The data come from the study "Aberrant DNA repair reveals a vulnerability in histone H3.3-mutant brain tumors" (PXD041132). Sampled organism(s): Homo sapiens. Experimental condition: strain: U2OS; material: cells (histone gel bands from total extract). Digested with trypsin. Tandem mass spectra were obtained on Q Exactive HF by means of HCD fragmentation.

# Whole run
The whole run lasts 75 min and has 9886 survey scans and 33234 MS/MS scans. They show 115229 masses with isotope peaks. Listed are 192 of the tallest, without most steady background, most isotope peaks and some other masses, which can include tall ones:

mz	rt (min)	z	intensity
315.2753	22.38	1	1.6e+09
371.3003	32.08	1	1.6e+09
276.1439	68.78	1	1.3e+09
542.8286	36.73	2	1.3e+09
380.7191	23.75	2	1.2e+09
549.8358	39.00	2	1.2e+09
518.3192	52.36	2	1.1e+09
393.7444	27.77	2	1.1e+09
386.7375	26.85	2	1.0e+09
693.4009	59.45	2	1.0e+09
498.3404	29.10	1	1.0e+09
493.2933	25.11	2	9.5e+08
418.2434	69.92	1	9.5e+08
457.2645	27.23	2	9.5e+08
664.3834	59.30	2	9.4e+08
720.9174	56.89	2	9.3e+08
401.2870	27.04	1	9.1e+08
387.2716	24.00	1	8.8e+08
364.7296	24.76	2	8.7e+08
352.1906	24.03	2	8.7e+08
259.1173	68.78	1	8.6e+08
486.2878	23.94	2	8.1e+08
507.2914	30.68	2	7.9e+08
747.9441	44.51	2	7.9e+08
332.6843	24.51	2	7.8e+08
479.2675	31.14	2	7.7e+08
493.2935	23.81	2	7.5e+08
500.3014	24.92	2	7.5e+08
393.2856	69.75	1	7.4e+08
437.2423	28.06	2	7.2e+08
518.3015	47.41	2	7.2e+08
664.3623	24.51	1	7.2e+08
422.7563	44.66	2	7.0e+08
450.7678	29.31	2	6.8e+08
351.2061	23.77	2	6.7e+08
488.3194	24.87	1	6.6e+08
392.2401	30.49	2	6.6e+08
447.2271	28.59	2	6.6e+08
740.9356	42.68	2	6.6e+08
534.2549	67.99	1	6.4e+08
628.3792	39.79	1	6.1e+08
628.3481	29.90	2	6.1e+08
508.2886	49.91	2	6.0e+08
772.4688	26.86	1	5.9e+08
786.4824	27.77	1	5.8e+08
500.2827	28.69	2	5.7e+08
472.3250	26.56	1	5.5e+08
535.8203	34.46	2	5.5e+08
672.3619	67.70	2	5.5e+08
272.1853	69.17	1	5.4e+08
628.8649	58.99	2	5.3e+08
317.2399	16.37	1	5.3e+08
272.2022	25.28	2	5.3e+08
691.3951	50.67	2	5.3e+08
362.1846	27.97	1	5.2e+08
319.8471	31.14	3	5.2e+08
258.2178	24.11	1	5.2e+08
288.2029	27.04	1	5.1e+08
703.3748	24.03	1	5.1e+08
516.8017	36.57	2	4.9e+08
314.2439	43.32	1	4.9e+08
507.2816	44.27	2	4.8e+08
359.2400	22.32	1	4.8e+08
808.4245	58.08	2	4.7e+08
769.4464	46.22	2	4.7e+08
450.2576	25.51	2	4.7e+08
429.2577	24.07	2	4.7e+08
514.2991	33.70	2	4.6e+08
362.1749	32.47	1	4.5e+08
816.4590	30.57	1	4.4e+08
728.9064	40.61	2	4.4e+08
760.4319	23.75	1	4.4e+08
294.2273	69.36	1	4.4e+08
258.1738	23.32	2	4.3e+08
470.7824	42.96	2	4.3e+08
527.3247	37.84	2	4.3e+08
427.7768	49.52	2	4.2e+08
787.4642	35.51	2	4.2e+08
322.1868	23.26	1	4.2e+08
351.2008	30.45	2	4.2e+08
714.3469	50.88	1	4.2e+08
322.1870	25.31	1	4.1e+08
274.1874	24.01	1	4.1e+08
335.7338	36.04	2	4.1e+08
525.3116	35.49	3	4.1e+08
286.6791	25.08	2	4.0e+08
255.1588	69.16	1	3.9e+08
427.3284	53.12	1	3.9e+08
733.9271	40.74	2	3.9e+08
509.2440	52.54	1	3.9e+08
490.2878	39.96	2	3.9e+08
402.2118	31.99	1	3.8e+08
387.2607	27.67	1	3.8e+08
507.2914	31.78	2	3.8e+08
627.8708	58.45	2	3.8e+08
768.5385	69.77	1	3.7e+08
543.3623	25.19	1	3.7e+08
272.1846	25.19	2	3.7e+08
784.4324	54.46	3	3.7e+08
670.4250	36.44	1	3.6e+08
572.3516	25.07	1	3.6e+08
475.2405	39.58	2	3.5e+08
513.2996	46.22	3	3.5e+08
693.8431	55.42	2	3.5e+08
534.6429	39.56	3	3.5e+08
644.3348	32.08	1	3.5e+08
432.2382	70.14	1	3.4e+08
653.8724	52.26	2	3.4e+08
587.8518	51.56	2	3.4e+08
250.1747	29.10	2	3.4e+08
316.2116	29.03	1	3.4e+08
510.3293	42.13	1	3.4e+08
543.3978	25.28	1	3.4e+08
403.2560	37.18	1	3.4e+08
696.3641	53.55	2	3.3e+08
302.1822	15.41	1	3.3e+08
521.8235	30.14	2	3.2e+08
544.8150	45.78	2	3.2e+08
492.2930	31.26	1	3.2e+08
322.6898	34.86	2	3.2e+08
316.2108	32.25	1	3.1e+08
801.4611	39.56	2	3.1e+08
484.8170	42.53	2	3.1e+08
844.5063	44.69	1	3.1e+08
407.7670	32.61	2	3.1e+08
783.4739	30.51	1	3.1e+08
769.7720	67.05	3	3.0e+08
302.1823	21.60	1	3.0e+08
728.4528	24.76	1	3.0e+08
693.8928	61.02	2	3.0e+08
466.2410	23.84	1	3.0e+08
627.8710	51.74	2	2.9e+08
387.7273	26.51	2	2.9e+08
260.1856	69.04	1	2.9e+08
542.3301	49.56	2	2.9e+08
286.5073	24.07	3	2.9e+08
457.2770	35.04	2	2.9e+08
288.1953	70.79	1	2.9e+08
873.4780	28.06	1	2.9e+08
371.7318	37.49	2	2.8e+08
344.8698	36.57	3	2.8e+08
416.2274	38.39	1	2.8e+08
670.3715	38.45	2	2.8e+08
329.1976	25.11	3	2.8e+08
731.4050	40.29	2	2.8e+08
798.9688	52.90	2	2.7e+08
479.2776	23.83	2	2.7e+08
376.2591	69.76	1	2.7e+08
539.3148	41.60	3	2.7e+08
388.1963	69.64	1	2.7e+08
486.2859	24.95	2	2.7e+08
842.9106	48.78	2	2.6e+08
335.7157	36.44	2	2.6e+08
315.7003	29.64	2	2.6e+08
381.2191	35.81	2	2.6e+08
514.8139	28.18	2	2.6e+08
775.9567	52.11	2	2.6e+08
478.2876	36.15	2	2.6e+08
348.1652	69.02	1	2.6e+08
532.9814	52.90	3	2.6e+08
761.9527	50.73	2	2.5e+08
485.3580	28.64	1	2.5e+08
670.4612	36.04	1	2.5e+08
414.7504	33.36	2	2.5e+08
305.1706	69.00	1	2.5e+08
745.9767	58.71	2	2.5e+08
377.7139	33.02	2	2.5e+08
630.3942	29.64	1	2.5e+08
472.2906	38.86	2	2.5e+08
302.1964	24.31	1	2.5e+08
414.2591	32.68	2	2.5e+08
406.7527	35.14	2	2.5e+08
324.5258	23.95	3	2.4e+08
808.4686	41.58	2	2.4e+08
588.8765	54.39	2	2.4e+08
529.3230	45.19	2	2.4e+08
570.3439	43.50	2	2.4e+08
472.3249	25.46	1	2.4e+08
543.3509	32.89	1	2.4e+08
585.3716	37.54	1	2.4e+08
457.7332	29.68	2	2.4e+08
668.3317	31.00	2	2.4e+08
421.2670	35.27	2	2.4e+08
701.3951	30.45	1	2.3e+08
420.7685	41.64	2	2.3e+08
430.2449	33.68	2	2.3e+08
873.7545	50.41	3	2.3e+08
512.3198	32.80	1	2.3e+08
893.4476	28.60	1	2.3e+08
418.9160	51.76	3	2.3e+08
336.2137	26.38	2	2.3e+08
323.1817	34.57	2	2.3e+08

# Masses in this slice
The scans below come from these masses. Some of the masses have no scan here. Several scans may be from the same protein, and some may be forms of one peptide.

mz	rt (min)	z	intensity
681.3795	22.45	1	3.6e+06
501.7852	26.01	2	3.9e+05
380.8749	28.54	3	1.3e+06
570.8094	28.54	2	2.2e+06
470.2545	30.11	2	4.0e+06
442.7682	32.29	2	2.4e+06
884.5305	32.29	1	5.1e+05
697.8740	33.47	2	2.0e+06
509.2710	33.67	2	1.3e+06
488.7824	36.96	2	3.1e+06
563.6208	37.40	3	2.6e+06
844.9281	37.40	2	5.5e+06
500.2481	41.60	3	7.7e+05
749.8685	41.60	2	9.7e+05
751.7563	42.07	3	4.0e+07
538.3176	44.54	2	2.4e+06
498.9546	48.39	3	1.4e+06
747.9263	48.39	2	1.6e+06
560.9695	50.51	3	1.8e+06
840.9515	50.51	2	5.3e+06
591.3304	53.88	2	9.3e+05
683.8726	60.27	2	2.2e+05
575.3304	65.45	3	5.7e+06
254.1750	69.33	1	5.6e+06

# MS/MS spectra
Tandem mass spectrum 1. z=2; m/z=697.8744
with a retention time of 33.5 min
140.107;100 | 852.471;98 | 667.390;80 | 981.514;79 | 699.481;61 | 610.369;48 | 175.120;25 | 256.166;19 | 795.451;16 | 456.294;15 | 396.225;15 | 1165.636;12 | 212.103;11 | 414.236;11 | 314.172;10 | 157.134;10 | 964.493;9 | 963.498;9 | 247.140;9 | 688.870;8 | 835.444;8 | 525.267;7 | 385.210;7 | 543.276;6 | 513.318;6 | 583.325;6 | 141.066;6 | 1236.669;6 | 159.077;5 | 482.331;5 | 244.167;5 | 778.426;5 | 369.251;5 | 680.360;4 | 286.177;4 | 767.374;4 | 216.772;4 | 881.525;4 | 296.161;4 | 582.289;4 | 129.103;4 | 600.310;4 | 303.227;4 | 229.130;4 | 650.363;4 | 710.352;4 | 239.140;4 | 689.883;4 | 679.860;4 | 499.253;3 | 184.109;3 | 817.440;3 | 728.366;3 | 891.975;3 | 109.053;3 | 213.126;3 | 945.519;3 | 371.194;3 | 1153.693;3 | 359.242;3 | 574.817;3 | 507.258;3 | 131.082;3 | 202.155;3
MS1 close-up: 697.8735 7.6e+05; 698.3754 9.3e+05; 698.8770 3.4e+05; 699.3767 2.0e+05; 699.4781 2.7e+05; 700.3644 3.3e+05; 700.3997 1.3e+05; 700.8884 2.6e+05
Leading candidate: GTAK[+56.0262]EGQGPGPK[+56.0262]R (prob. 90%)
From: Procollagen C-endopeptidase enhancer 1 (PCOLCE, Q15113)
Fragment ions: [(131.082, "a2"), (141.066, "b2-H2O"), (159.077, "b2"), (175.120, "y1"), (212.103, "b3-H2O"), (256.166, "int. AK[+56.0262]"), (286.177, "int. K[+56.0262]E-CO"), (296.161, "int. K[+56.0262]E-H2O"), (314.172, "int. K[+56.0262]E"), (359.242, "y2"), (371.194, "int. K[+56.0262]EG"), (385.210, "int. AK[+56.0262]E"), (396.225, "b4-H2O"), (414.236, "b4"), (456.294, "y3"), (499.253, "int. K[+56.0262]EGQ"), (513.318, "y4"), (525.267, "b5-H2O"), (543.276, "b5"), (582.289, "b6-H2O"), (583.325, "y10++"), (610.369, "y5"), (650.363, "y6-NH3"), (667.390, "y6"), (688.870, "prec-H2O++"), (710.352, "b7-H2O"), (728.366, "b7"), (767.374, "b8-H2O"), (778.426, "y7-NH3"), (795.451, "y7"), (835.444, "y8-NH3"), (852.471, "y8"), (963.498, "y9-H2O"), (964.493, "y9-NH3"), (981.514, "y9"), (1165.636, "y10"), (1236.669, "y11")]

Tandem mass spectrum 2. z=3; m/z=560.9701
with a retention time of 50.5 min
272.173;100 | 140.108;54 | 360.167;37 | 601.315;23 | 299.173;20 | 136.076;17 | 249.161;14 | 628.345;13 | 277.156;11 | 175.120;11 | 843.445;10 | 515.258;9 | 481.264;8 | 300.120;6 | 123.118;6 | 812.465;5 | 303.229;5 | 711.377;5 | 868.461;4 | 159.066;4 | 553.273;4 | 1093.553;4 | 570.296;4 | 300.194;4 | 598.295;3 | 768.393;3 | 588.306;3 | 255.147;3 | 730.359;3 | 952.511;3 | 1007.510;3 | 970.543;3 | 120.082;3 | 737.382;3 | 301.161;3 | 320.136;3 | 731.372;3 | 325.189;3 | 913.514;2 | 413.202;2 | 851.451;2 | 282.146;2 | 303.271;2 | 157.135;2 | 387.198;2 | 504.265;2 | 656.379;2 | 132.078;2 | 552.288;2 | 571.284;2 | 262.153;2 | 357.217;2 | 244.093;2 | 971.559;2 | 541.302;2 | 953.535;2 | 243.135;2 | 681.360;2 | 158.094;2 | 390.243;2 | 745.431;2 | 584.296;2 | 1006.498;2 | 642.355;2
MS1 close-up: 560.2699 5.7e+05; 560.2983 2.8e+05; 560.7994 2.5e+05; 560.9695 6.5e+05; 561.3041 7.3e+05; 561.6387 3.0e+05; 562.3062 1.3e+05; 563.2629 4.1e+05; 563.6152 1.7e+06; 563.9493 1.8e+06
Leading candidate: NK[+56.0262]PSDLGTK[+56.0262]LQDPR (prob. 85%)
From: Stress-induced-phosphoprotein 1 (STIP1, P31948)
Fragment ions: [(158.094, "y1-NH3"), (175.120, "y1"), (255.147, "y2-NH3"), (272.173, "y2"), (282.146, "b2-NH3"), (299.173, "b2"), (300.120, "int. PSD"), (387.198, "y3"), (413.202, "int. PSDL"), (515.258, "y4"), (541.302, "int. K[+56.0262]LQD"), (628.345, "y5"), (711.377, "b6"), (768.393, "b7"), (812.465, "y6"), (913.514, "y7"), (970.543, "y8")]

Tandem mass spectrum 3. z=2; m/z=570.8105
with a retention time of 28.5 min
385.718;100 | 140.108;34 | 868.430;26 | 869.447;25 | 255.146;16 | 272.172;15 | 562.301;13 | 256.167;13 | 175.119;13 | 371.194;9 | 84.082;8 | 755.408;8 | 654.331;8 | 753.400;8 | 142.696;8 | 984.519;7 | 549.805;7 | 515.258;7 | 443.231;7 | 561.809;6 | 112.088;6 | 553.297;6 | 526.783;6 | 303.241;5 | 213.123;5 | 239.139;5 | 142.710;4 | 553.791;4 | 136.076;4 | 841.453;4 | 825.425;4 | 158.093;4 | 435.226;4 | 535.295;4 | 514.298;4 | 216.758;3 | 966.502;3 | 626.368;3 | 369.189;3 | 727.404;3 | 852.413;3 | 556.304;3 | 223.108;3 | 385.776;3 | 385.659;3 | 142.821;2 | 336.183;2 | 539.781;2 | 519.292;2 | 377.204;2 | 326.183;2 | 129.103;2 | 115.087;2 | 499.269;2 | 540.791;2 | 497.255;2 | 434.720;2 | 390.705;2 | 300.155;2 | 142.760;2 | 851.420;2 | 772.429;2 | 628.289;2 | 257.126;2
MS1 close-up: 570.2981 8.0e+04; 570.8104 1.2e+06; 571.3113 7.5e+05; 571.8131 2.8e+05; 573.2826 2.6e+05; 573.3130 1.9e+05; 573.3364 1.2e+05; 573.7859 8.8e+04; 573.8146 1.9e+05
Leading candidate: AK[+56.0262]DVRENPR (prob. 90%)
From: Hypoxia up-regulated protein 1 (HYOU1, Q9Y4L1)
Fragment ions: [(112.088, "imm(R-NH3)"), (158.093, "y1-NH3"), (175.119, "y1"), (239.139, "b2-NH3"), (255.146, "y2-NH3"), (256.167, "b2"), (272.172, "y2"), (300.155, "int. K[+56.0262]D"), (336.183, "y5++"), (369.189, "y3-NH3"), (371.194, "b3"), (377.204, "y6-NH3++"), (385.718, "y6++"), (434.720, "y7-NH3++"), (435.226, "b7++"), (443.231, "y7++"), (497.255, "y4-H2O"), (515.258, "y4"), (526.783, "y8-NH3++"), (535.295, "y8++"), (561.809, "prec-H2O++"), (562.301, "prec-NH3++"), (626.368, "b5"), (654.331, "y5-NH3"), (753.400, "y6-NH3"), (755.408, "b6"), (841.453, "a7"), (852.413, "b7-NH3"), (868.430, "y7-NH3"), (869.447, "b7"), (966.502, "b8")]

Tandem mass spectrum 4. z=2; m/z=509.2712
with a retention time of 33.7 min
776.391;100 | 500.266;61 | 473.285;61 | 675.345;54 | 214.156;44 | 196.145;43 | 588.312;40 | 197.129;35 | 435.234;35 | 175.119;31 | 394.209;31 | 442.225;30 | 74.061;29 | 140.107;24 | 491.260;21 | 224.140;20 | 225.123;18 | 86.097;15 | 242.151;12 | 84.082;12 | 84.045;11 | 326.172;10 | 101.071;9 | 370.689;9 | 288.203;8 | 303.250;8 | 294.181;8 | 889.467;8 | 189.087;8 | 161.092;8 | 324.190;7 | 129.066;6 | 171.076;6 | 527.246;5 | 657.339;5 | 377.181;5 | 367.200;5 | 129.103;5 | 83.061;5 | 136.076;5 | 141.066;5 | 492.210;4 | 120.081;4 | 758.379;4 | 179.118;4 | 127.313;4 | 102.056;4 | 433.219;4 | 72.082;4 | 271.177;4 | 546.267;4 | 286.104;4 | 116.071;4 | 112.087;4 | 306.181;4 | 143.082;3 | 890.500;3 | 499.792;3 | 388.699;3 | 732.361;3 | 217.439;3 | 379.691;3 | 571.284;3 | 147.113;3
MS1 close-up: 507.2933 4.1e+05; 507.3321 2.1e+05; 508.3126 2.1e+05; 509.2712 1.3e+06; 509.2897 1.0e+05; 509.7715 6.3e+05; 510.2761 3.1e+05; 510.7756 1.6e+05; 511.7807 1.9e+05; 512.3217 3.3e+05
Leading candidate: QLTSDGQLR (prob. 99%)
From: Mitochondrial enolase superfamily member 1 (ENOSF1, Q7L5Y1)
Fragment ions: [(74.061, "imm(T)"), (84.045, "imm(Q-NH3)"), (86.097, "imm(L/I)"), (101.071, "a1"), (112.087, "imm(R-NH3)"), (161.092, "int. TS-CO"), (171.076, "int. TS-H2O"), (175.119, "y1"), (189.087, "int. TS"), (214.156, "a2"), (224.140, "b2-H2O"), (225.123, "b2-NH3"), (242.151, "b2"), (271.177, "y2-NH3"), (288.203, "y2"), (326.172, "b3-NH3"), (379.691, "y7-H2O++"), (388.699, "y7++"), (473.285, "y4"), (500.266, "prec-H2O++"), (527.246, "b5-H2O"), (571.284, "y5-NH3"), (588.312, "y5"), (657.339, "y6-H2O"), (675.345, "y6"), (758.379, "y7-H2O"), (776.391, "y7"), (889.467, "y8")]

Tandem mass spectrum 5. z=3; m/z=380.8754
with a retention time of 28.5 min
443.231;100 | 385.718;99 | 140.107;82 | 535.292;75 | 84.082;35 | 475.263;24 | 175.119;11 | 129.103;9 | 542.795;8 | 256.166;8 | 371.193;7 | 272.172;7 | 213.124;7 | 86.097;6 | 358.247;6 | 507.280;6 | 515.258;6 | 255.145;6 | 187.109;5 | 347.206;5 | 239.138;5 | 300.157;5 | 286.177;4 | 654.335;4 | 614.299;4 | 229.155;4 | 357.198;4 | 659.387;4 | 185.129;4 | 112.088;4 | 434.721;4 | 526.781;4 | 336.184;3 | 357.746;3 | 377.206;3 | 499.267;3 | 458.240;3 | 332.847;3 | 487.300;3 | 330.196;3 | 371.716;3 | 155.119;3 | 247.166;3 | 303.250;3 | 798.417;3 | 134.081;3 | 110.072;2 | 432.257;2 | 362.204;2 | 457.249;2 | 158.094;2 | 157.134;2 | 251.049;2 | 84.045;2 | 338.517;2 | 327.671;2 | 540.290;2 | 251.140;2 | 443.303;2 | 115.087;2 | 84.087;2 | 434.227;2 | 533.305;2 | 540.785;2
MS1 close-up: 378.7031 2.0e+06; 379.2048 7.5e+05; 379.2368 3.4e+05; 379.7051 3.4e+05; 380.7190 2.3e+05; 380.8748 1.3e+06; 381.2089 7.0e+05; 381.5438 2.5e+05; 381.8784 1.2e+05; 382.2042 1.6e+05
The same neutral mass as scan 3, at another charge and at about the same time. Shared peaks include that scan's b3, y1, y2, y4, y5++, y6++, y7++ and y8++.
Leading candidate: AK[+56.0262]DVRENPR (prob. 90%)
From: Hypoxia up-regulated protein 1 (HYOU1, Q9Y4L1)
Fragment ions: [(84.045, "imm(E-H2O)"), (112.088, "imm(R-NH3)"), (158.094, "y1-NH3"), (175.119, "y1"), (239.138, "b2-NH3"), (255.145, "y2-NH3"), (256.166, "b2"), (272.172, "y2"), (300.157, "int. K[+56.0262]D"), (327.671, "y5-NH3++"), (336.184, "y5++"), (357.198, "y8+++"), (371.193, "b3"), (377.206, "y6-NH3++"), (385.718, "y6++"), (434.227, "y7-H2O++"), (434.721, "y7-NH3++"), (443.231, "y7++"), (499.267, "int. VREN"), (515.258, "y4"), (526.781, "y8-NH3++"), (535.292, "y8++"), (654.335, "y5-NH3")]

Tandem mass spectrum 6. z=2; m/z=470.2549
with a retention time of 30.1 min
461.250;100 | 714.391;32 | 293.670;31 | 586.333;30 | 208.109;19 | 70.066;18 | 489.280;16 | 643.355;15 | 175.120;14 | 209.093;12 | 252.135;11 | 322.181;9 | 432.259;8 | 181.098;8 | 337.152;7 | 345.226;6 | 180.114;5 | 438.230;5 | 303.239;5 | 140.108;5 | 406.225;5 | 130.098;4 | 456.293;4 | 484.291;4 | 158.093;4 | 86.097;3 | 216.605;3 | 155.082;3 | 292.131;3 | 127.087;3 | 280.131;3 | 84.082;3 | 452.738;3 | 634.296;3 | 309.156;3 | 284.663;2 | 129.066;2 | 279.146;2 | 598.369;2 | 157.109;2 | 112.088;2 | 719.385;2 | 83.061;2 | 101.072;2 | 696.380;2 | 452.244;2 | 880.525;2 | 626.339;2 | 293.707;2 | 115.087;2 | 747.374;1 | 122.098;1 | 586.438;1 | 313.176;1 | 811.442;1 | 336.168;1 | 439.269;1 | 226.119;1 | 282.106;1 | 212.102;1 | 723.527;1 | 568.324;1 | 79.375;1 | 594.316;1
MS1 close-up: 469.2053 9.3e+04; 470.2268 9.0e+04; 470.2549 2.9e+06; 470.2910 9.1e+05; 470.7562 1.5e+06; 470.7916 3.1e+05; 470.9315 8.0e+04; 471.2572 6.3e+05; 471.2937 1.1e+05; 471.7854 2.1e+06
Leading candidate: QPAGPGSGIR (prob. 99%)
From: Inactive C-alpha-formylglycine-generating enzyme 2 (SUMF2, Q8NBJ7)
Fragment ions: [(70.066, "imm(P)"), (86.097, "imm(L/I)"), (101.072, "a1"), (112.088, "imm(R-NH3)"), (127.087, "int. GP-CO"), (129.066, "int. AG"), (155.082, "int. GP"), (157.109, "y1-H2O"), (158.093, "y1-NH3"), (175.120, "y1"), (208.109, "b2-H2O"), (209.093, "b2-NH3"), (212.102, "int. GPG"), (226.119, "b2"), (279.146, "b3-H2O"), (280.131, "b3-NH3"), (284.663, "y6-H2O++"), (293.670, "y6++"), (313.176, "y7-H2O++"), (322.181, "y7++"), (336.168, "b4-H2O"), (337.152, "b4-NH3"), (345.226, "y3"), (406.225, "y9++"), (432.259, "y4"), (461.250, "prec-H2O++"), (489.280, "y5"), (568.324, "y6-H2O"), (586.333, "y6"), (634.296, "b8-H2O"), (643.355, "y7"), (696.380, "y8-H2O"), (714.391, "y8"), (747.374, "b9-H2O"), (811.442, "y9")]

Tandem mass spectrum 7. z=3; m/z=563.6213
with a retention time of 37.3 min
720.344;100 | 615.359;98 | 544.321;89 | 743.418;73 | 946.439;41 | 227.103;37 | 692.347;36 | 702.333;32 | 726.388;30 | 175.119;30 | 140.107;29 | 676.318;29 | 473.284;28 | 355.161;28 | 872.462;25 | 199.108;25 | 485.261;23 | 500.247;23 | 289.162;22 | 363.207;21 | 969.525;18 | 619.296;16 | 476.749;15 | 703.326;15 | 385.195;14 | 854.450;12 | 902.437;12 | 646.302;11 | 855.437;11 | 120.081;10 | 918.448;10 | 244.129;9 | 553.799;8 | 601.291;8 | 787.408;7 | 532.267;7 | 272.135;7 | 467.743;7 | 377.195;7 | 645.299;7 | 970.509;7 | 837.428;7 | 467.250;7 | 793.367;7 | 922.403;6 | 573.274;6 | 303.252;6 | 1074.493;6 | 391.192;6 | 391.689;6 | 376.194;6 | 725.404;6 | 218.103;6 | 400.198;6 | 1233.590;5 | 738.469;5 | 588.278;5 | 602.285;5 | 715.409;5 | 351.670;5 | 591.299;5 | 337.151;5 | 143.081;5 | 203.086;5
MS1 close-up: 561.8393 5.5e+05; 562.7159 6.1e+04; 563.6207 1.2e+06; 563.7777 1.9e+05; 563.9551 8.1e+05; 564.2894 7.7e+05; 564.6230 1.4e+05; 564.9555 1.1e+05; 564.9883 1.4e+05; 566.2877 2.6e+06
Leading candidate: NNRFSTPEQAAK[+56.0262]NR (prob. 90%)
From: Heterogeneous nuclear ribonucleoprotein L (HNRNPL, P14866)
Fragment ions: [(120.081, "imm(F)"), (143.081, "int. AA"), (175.119, "y1"), (199.108, "int. TP"), (227.103, "int. PE"), (272.135, "y2-NH3"), (289.162, "y2"), (337.151, "int. PEQ-H2O"), (351.670, "b6-H2O++"), (355.161, "int. PEQ"), (385.195, "b3"), (400.198, "b7-H2O++"), (473.284, "y3"), (476.749, "y8-NH3++"), (485.261, "y8++"), (532.267, "b4"), (544.321, "y4"), (573.274, "b10++"), (591.299, "a5"), (601.291, "b5-H2O"), (615.359, "y5"), (619.296, "b5"), (692.347, "a6"), (702.333, "b6-H2O"), (720.344, "b6"), (726.388, "y6-NH3"), (743.418, "y6"), (854.450, "y7-H2O"), (855.437, "y7-NH3"), (872.462, "y7"), (918.448, "a8"), (946.439, "b8"), (1074.493, "b9")]

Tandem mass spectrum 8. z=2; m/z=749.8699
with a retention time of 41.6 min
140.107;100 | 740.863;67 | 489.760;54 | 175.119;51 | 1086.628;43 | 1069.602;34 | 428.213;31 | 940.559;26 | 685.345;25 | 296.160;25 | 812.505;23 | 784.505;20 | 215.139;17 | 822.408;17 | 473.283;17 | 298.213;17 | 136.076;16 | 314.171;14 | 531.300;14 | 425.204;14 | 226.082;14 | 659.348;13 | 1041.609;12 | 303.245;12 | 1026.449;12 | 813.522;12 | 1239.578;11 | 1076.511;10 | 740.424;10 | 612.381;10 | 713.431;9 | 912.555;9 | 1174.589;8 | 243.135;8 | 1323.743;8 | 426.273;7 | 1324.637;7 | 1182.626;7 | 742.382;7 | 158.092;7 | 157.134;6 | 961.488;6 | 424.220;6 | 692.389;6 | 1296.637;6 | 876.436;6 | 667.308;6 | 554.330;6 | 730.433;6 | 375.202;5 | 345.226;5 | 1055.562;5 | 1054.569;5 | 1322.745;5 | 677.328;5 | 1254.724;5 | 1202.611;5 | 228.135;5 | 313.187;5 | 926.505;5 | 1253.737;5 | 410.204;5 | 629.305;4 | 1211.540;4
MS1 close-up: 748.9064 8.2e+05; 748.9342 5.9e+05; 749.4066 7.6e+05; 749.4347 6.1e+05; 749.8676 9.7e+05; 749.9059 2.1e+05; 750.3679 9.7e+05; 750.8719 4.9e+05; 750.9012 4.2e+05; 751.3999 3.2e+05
Leading candidate: ELYDRYGEQGLR (prob. 99%)
From: DnaJ homolog subfamily A member 2 (DNAJA2, O60884)
Fragment ions: [(136.076, "imm(Y)"), (158.092, "y1-NH3"), (175.119, "y1"), (215.139, "a2"), (243.135, "b2"), (345.226, "y3"), (428.213, "int. EQGL"), (473.283, "y4"), (489.760, "y8++"), (659.348, "y6"), (677.328, "b5"), (685.345, "y11++"), (740.863, "prec-H2O++"), (822.408, "y7"), (961.488, "y8-NH3"), (1026.449, "b8"), (1076.511, "y9-NH3"), (1211.540, "b10"), (1239.578, "y10-NH3"), (1324.637, "b11")]

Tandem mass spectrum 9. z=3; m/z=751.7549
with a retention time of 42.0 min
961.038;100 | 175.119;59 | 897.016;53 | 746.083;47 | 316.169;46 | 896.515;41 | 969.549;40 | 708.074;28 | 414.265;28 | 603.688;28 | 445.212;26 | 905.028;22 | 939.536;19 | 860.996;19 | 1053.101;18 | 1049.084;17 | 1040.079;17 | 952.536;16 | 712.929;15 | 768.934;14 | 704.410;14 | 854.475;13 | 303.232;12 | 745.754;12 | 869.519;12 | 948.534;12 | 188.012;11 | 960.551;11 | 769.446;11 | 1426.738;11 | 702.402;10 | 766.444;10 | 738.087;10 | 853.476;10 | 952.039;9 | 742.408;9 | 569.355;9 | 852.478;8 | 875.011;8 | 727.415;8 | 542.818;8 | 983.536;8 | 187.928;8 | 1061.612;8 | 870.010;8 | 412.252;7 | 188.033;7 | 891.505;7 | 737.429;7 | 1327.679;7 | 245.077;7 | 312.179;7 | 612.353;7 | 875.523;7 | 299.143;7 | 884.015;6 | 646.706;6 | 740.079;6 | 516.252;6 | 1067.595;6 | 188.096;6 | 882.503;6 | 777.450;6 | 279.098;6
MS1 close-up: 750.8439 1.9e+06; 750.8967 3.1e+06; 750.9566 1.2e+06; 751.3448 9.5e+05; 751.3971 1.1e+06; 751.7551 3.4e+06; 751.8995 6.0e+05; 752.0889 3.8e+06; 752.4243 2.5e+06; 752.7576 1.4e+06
Leading candidate: no confident match

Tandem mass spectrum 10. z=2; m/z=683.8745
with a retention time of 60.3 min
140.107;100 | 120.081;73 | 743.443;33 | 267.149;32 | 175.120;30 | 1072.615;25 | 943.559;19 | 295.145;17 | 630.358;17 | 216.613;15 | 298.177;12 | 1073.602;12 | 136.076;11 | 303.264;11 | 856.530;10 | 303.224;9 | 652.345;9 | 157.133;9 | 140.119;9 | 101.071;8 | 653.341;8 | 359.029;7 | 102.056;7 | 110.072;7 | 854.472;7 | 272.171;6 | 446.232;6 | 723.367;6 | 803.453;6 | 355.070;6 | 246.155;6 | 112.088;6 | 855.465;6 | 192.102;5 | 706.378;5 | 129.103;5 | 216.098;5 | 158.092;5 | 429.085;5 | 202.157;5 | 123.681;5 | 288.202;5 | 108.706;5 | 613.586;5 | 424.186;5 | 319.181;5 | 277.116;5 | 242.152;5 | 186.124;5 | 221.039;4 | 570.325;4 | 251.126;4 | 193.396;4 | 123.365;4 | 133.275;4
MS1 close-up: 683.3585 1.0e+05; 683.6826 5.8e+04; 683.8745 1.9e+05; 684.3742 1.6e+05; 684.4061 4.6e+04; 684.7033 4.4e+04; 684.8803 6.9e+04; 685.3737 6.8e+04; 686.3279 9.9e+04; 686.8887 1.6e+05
Leading candidate: FFESIIK[+56.0262]EAAR (prob. 90%)
From: Cancer/testis antigen family 45 member A1 (CT45A1, Q5HYN5) (or a close relative)
Fragment ions: [(102.056, "imm(E)"), (112.088, "imm(R-NH3)"), (120.081, "imm(F)"), (158.092, "y1-NH3"), (175.120, "y1"), (246.155, "y2"), (267.149, "a2"), (295.145, "b2"), (424.186, "b3"), (446.232, "y4"), (630.358, "y5"), (743.443, "y6"), (856.530, "y7"), (943.559, "y8"), (1072.615, "y9")]

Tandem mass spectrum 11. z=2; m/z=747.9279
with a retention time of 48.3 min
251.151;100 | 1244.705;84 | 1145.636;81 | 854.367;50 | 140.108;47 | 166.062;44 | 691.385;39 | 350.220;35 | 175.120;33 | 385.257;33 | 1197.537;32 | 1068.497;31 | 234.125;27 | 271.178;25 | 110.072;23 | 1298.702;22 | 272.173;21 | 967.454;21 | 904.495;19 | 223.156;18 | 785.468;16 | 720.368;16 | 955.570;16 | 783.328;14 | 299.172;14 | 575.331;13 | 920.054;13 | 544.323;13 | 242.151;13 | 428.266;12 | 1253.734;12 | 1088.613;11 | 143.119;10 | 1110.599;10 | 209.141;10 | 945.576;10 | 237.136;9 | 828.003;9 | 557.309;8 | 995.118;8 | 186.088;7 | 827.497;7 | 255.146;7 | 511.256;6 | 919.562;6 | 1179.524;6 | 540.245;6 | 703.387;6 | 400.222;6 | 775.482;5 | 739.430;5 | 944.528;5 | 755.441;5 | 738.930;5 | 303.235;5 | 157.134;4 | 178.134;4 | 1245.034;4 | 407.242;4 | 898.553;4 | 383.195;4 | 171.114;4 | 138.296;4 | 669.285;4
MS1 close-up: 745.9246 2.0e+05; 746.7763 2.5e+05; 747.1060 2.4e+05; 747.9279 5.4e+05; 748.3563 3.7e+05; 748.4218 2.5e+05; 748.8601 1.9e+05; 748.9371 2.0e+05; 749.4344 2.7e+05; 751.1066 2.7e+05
Leading candidate: IHVGK[+56.0262]K[+56.0262]YGDIPR (prob. 90%)
From: U6 snRNA-associated Sm-like protein LSm1 (LSM1, O15116)
Fragment ions: [(110.072, "imm(H)"), (175.120, "y1"), (209.141, "int. HV-CO"), (223.156, "a2"), (237.136, "int. HV"), (242.151, "int. GK[+56.0262]"), (251.151, "b2"), (255.146, "y2-NH3"), (272.173, "y2"), (350.220, "b3"), (383.195, "int. GDIP"), (385.257, "y3"), (407.242, "b4"), (557.309, "y5"), (691.385, "y11++"), (720.368, "y6"), (738.930, "prec-H2O++"), (739.430, "prec-H2O++ iso1"), (775.482, "b6"), (904.495, "y7"), (1088.613, "y8"), (1110.599, "b9"), (1145.636, "y9"), (1244.705, "y10")]

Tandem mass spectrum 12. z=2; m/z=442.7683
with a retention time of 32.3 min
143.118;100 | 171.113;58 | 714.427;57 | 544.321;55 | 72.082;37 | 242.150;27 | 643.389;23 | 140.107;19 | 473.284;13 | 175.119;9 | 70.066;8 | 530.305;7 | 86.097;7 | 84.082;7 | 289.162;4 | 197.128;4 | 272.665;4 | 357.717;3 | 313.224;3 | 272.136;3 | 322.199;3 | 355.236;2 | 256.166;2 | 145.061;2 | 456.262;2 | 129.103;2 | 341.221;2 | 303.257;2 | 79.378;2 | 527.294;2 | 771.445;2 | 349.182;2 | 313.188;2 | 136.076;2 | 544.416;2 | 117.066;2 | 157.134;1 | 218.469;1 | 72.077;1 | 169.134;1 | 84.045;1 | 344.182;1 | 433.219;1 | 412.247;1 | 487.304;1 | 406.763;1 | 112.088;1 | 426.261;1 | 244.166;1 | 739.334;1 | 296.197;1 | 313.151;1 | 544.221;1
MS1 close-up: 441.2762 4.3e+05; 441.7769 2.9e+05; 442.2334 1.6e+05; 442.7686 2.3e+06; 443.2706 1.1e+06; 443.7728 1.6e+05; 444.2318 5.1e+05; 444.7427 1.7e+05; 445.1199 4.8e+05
Leading candidate: AVAVAK[+56.0262]NR (prob. 90%)
From: Cytoplasmic 60S subunit biogenesis factor ZNF622 (ZNF622, Q969S3)
Fragment ions: [(72.082, "imm(V)"), (112.088, "imm(R-NH3)"), (143.118, "a2"), (171.113, "b2"), (175.119, "y1"), (242.150, "b3"), (256.166, "int. AK[+56.0262]"), (272.136, "y2-NH3"), (272.665, "y4++"), (289.162, "y2"), (313.224, "a4"), (322.199, "y5++"), (341.221, "b4"), (355.236, "int. VAK[+56.0262]"), (357.717, "y6++"), (456.262, "y3-NH3"), (473.284, "y3"), (527.294, "y4-NH3"), (544.321, "y4"), (643.389, "y5"), (714.427, "y6")]

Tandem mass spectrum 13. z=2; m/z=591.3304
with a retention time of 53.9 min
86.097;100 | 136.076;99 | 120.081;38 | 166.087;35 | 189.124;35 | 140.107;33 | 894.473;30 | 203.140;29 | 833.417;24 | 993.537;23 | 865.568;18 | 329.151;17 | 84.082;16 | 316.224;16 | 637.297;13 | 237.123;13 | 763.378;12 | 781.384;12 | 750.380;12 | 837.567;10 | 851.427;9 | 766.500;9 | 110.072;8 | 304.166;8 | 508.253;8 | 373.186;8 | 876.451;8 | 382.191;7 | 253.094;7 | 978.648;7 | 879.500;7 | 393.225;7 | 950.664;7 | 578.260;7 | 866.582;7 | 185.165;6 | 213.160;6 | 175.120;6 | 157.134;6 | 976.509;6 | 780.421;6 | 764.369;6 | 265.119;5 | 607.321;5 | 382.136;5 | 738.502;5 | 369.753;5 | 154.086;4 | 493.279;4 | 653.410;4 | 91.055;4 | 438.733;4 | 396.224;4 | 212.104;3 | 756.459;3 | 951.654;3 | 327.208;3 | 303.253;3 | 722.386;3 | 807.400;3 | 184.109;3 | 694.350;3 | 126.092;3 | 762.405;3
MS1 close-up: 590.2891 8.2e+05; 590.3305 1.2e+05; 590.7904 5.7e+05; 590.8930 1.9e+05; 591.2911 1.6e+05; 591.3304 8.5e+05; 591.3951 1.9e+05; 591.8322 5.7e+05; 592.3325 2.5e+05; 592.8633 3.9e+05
Leading candidate: NPPGGK[+56.0262]SSLVLG (prob. 90%)
From: Jupiter microtubule associated homolog 1 (JPT1, Q9UK76)
Fragment ions: [(86.097, "imm(L/I)"), (184.109, "a2"), (189.124, "y2"), (212.104, "b2"), (304.166, "b6++"), (382.191, "b8-H2O++"), (396.224, "int. PGGK[+56.0262]"), (438.733, "b9-H2O++"), (493.279, "int. PPGGK[+56.0262]"), (607.321, "b6"), (694.350, "b7"), (763.378, "b8-H2O"), (764.369, "b8-NH3"), (781.384, "b8"), (876.451, "b9-H2O"), (894.473, "b9"), (976.509, "b10-NH3"), (993.537, "b10")]

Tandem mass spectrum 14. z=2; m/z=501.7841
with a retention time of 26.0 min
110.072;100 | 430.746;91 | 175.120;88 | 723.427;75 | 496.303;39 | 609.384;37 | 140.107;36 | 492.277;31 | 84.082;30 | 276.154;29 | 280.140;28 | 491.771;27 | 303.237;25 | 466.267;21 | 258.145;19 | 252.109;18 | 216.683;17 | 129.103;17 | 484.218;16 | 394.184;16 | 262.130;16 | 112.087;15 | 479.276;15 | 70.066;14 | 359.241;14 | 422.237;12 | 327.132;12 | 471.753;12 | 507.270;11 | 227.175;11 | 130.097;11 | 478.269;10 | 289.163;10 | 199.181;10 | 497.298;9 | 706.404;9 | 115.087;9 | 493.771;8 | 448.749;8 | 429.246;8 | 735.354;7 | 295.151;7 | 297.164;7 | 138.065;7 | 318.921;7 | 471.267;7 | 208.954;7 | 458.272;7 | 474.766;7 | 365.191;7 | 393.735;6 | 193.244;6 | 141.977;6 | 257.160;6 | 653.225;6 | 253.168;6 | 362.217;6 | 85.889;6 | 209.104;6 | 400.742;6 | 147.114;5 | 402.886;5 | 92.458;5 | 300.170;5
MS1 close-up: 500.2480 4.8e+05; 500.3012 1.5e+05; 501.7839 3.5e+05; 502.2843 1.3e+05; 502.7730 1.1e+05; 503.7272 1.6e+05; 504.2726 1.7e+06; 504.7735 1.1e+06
Leading candidate: AAHNIHK[+56.0262]R (prob. 90%)
From: Bargin (BARGIN, Q6ZT62) (or a close relative)
Fragment ions: [(110.072, "imm(H)"), (112.087, "imm(R-NH3)"), (115.087, "a2"), (175.120, "y1"), (209.104, "int. AH"), (252.109, "int. HN"), (262.130, "b3-H2O"), (280.140, "b3"), (359.241, "y2"), (362.217, "y5++"), (394.184, "b4"), (422.237, "y6-NH3++"), (430.746, "y6++"), (466.267, "y7++"), (479.276, "y3-NH3"), (496.303, "y3"), (507.270, "b5"), (609.384, "y4"), (706.404, "y5-NH3"), (723.427, "y5")]

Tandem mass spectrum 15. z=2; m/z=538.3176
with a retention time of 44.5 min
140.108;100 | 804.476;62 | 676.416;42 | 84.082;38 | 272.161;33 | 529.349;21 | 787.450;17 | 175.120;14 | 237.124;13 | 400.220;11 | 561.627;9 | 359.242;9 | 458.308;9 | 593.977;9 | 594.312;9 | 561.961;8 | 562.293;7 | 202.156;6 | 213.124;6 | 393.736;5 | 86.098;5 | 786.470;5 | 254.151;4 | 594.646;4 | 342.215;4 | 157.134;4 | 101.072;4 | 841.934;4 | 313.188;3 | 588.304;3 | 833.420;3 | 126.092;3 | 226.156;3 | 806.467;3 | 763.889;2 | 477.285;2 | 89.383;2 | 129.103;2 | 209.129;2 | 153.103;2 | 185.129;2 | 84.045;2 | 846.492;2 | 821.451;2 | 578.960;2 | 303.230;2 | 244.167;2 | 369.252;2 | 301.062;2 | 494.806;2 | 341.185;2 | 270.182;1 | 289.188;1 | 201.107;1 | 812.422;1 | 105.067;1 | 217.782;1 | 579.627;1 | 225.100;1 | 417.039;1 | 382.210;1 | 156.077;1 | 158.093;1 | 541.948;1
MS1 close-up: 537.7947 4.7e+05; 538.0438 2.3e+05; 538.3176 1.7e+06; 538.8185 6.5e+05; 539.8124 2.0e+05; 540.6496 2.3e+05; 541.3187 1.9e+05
Leading candidate: SK[+56.0262]QFAVK[+56.0262]R (prob. 90%)
From: Sorting nexin-1 (SNX1, Q13596)
Fragment ions: [(84.045, "imm(Q-NH3)"), (101.072, "imm(Q)"), (158.093, "y1-NH3"), (175.120, "y1"), (244.167, "a2"), (254.151, "b2-H2O"), (272.161, "b2"), (313.188, "int. K[+56.0262]Q"), (342.215, "y2-NH3"), (359.242, "y2"), (382.210, "b3-H2O"), (400.220, "b3"), (458.308, "y3"), (494.806, "y7++"), (529.349, "y4"), (676.416, "y5"), (787.450, "y6-NH3"), (804.476, "y6")]

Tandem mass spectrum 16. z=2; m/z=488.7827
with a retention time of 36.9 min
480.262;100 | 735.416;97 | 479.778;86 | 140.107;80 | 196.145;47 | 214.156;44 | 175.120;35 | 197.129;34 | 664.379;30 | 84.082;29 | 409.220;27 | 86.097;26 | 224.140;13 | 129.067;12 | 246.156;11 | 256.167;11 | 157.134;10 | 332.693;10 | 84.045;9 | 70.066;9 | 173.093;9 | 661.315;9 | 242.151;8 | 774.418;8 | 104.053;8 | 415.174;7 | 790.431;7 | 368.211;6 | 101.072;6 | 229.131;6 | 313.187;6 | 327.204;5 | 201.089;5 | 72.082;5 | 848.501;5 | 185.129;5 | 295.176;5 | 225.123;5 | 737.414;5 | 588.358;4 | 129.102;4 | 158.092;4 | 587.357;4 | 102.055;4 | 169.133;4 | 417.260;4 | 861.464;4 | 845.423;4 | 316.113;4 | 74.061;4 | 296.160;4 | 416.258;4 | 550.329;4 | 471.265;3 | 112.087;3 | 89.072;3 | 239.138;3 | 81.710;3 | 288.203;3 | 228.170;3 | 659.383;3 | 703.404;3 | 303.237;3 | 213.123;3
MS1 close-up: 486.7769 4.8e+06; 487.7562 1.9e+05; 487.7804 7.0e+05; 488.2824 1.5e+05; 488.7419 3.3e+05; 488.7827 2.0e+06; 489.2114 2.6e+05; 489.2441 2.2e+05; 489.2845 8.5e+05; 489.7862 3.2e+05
Leading candidate: QIAK[+56.0262]AYAR (prob. 90%)
From: Stress-induced-phosphoprotein 1 (STIP1, P31948)
Fragment ions: [(84.045, "imm(Q-NH3)"), (86.097, "imm(L/I)"), (101.072, "a1"), (112.087, "imm(R-NH3)"), (157.134, "int. IA-CO"), (158.092, "y1-NH3"), (175.120, "y1"), (185.129, "int. IA"), (214.156, "a2"), (224.140, "b2-H2O"), (225.123, "b2-NH3"), (228.170, "int. AK[+56.0262]-CO"), (229.131, "y2-NH3"), (242.151, "b2"), (246.156, "y2"), (256.167, "int. AK[+56.0262]"), (295.176, "b3-H2O"), (296.160, "b3-NH3"), (313.187, "b3"), (327.204, "int. AK[+56.0262]A"), (332.693, "y5++"), (368.211, "y6++"), (409.220, "y3"), (479.778, "prec-H2O++"), (480.262, "y4"), (664.379, "y5"), (735.416, "y6"), (848.501, "y7")]

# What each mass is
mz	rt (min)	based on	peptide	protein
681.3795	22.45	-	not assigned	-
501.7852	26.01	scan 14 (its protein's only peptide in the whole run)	AAHNIHK[+56.0262]R	BARGIN (or a close relative) (rests on one peptide)
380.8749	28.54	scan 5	AK[+56.0262]DVRENPR	HYOU1
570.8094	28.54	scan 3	AK[+56.0262]DVRENPR	HYOU1
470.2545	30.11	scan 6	QPAGPGSGIR	SUMF2
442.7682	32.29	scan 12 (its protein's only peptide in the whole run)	AVAVAK[+56.0262]NR	ZNF622 (rests on one peptide)
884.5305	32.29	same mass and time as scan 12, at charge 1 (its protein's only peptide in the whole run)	AVAVAK[+56.0262]NR	ZNF622 (rests on one peptide)
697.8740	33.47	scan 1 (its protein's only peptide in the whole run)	GTAK[+56.0262]EGQGPGPK[+56.0262]R	PCOLCE (rests on one peptide)
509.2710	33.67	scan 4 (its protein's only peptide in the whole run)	QLTSDGQLR	ENOSF1 (rests on one peptide)
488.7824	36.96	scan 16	QIAK[+56.0262]AYAR	STIP1
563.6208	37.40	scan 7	NNRFSTPEQAAK[+56.0262]NR	HNRNPL
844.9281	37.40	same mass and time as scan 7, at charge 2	NNRFSTPEQAAK[+56.0262]NR	HNRNPL
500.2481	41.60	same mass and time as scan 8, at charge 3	ELYDRYGEQGLR	DNAJA2
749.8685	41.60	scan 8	ELYDRYGEQGLR	DNAJA2
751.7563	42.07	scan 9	not assigned	-
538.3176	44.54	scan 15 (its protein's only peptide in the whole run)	SK[+56.0262]QFAVK[+56.0262]R	SNX1 (rests on one peptide)
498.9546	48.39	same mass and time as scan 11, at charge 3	IHVGK[+56.0262]K[+56.0262]YGDIPR	LSM1
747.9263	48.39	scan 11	IHVGK[+56.0262]K[+56.0262]YGDIPR	LSM1
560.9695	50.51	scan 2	NK[+56.0262]PSDLGTK[+56.0262]LQDPR	STIP1
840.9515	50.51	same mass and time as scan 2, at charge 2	NK[+56.0262]PSDLGTK[+56.0262]LQDPR	STIP1
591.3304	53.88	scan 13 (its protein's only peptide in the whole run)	NPPGGK[+56.0262]SSLVLG	JPT1 (rests on one peptide)
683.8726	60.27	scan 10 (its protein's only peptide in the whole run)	FFESIIK[+56.0262]EAAR	CT45A1 (or a close relative) (rests on one peptide)
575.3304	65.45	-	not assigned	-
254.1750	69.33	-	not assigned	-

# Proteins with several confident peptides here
- Scans 2 and 16: 2 peptides of Stress-induced-phosphoprotein 1 (STIP1, P31948). These scans cover residues 161-174 and 298-305 of its 543 residues.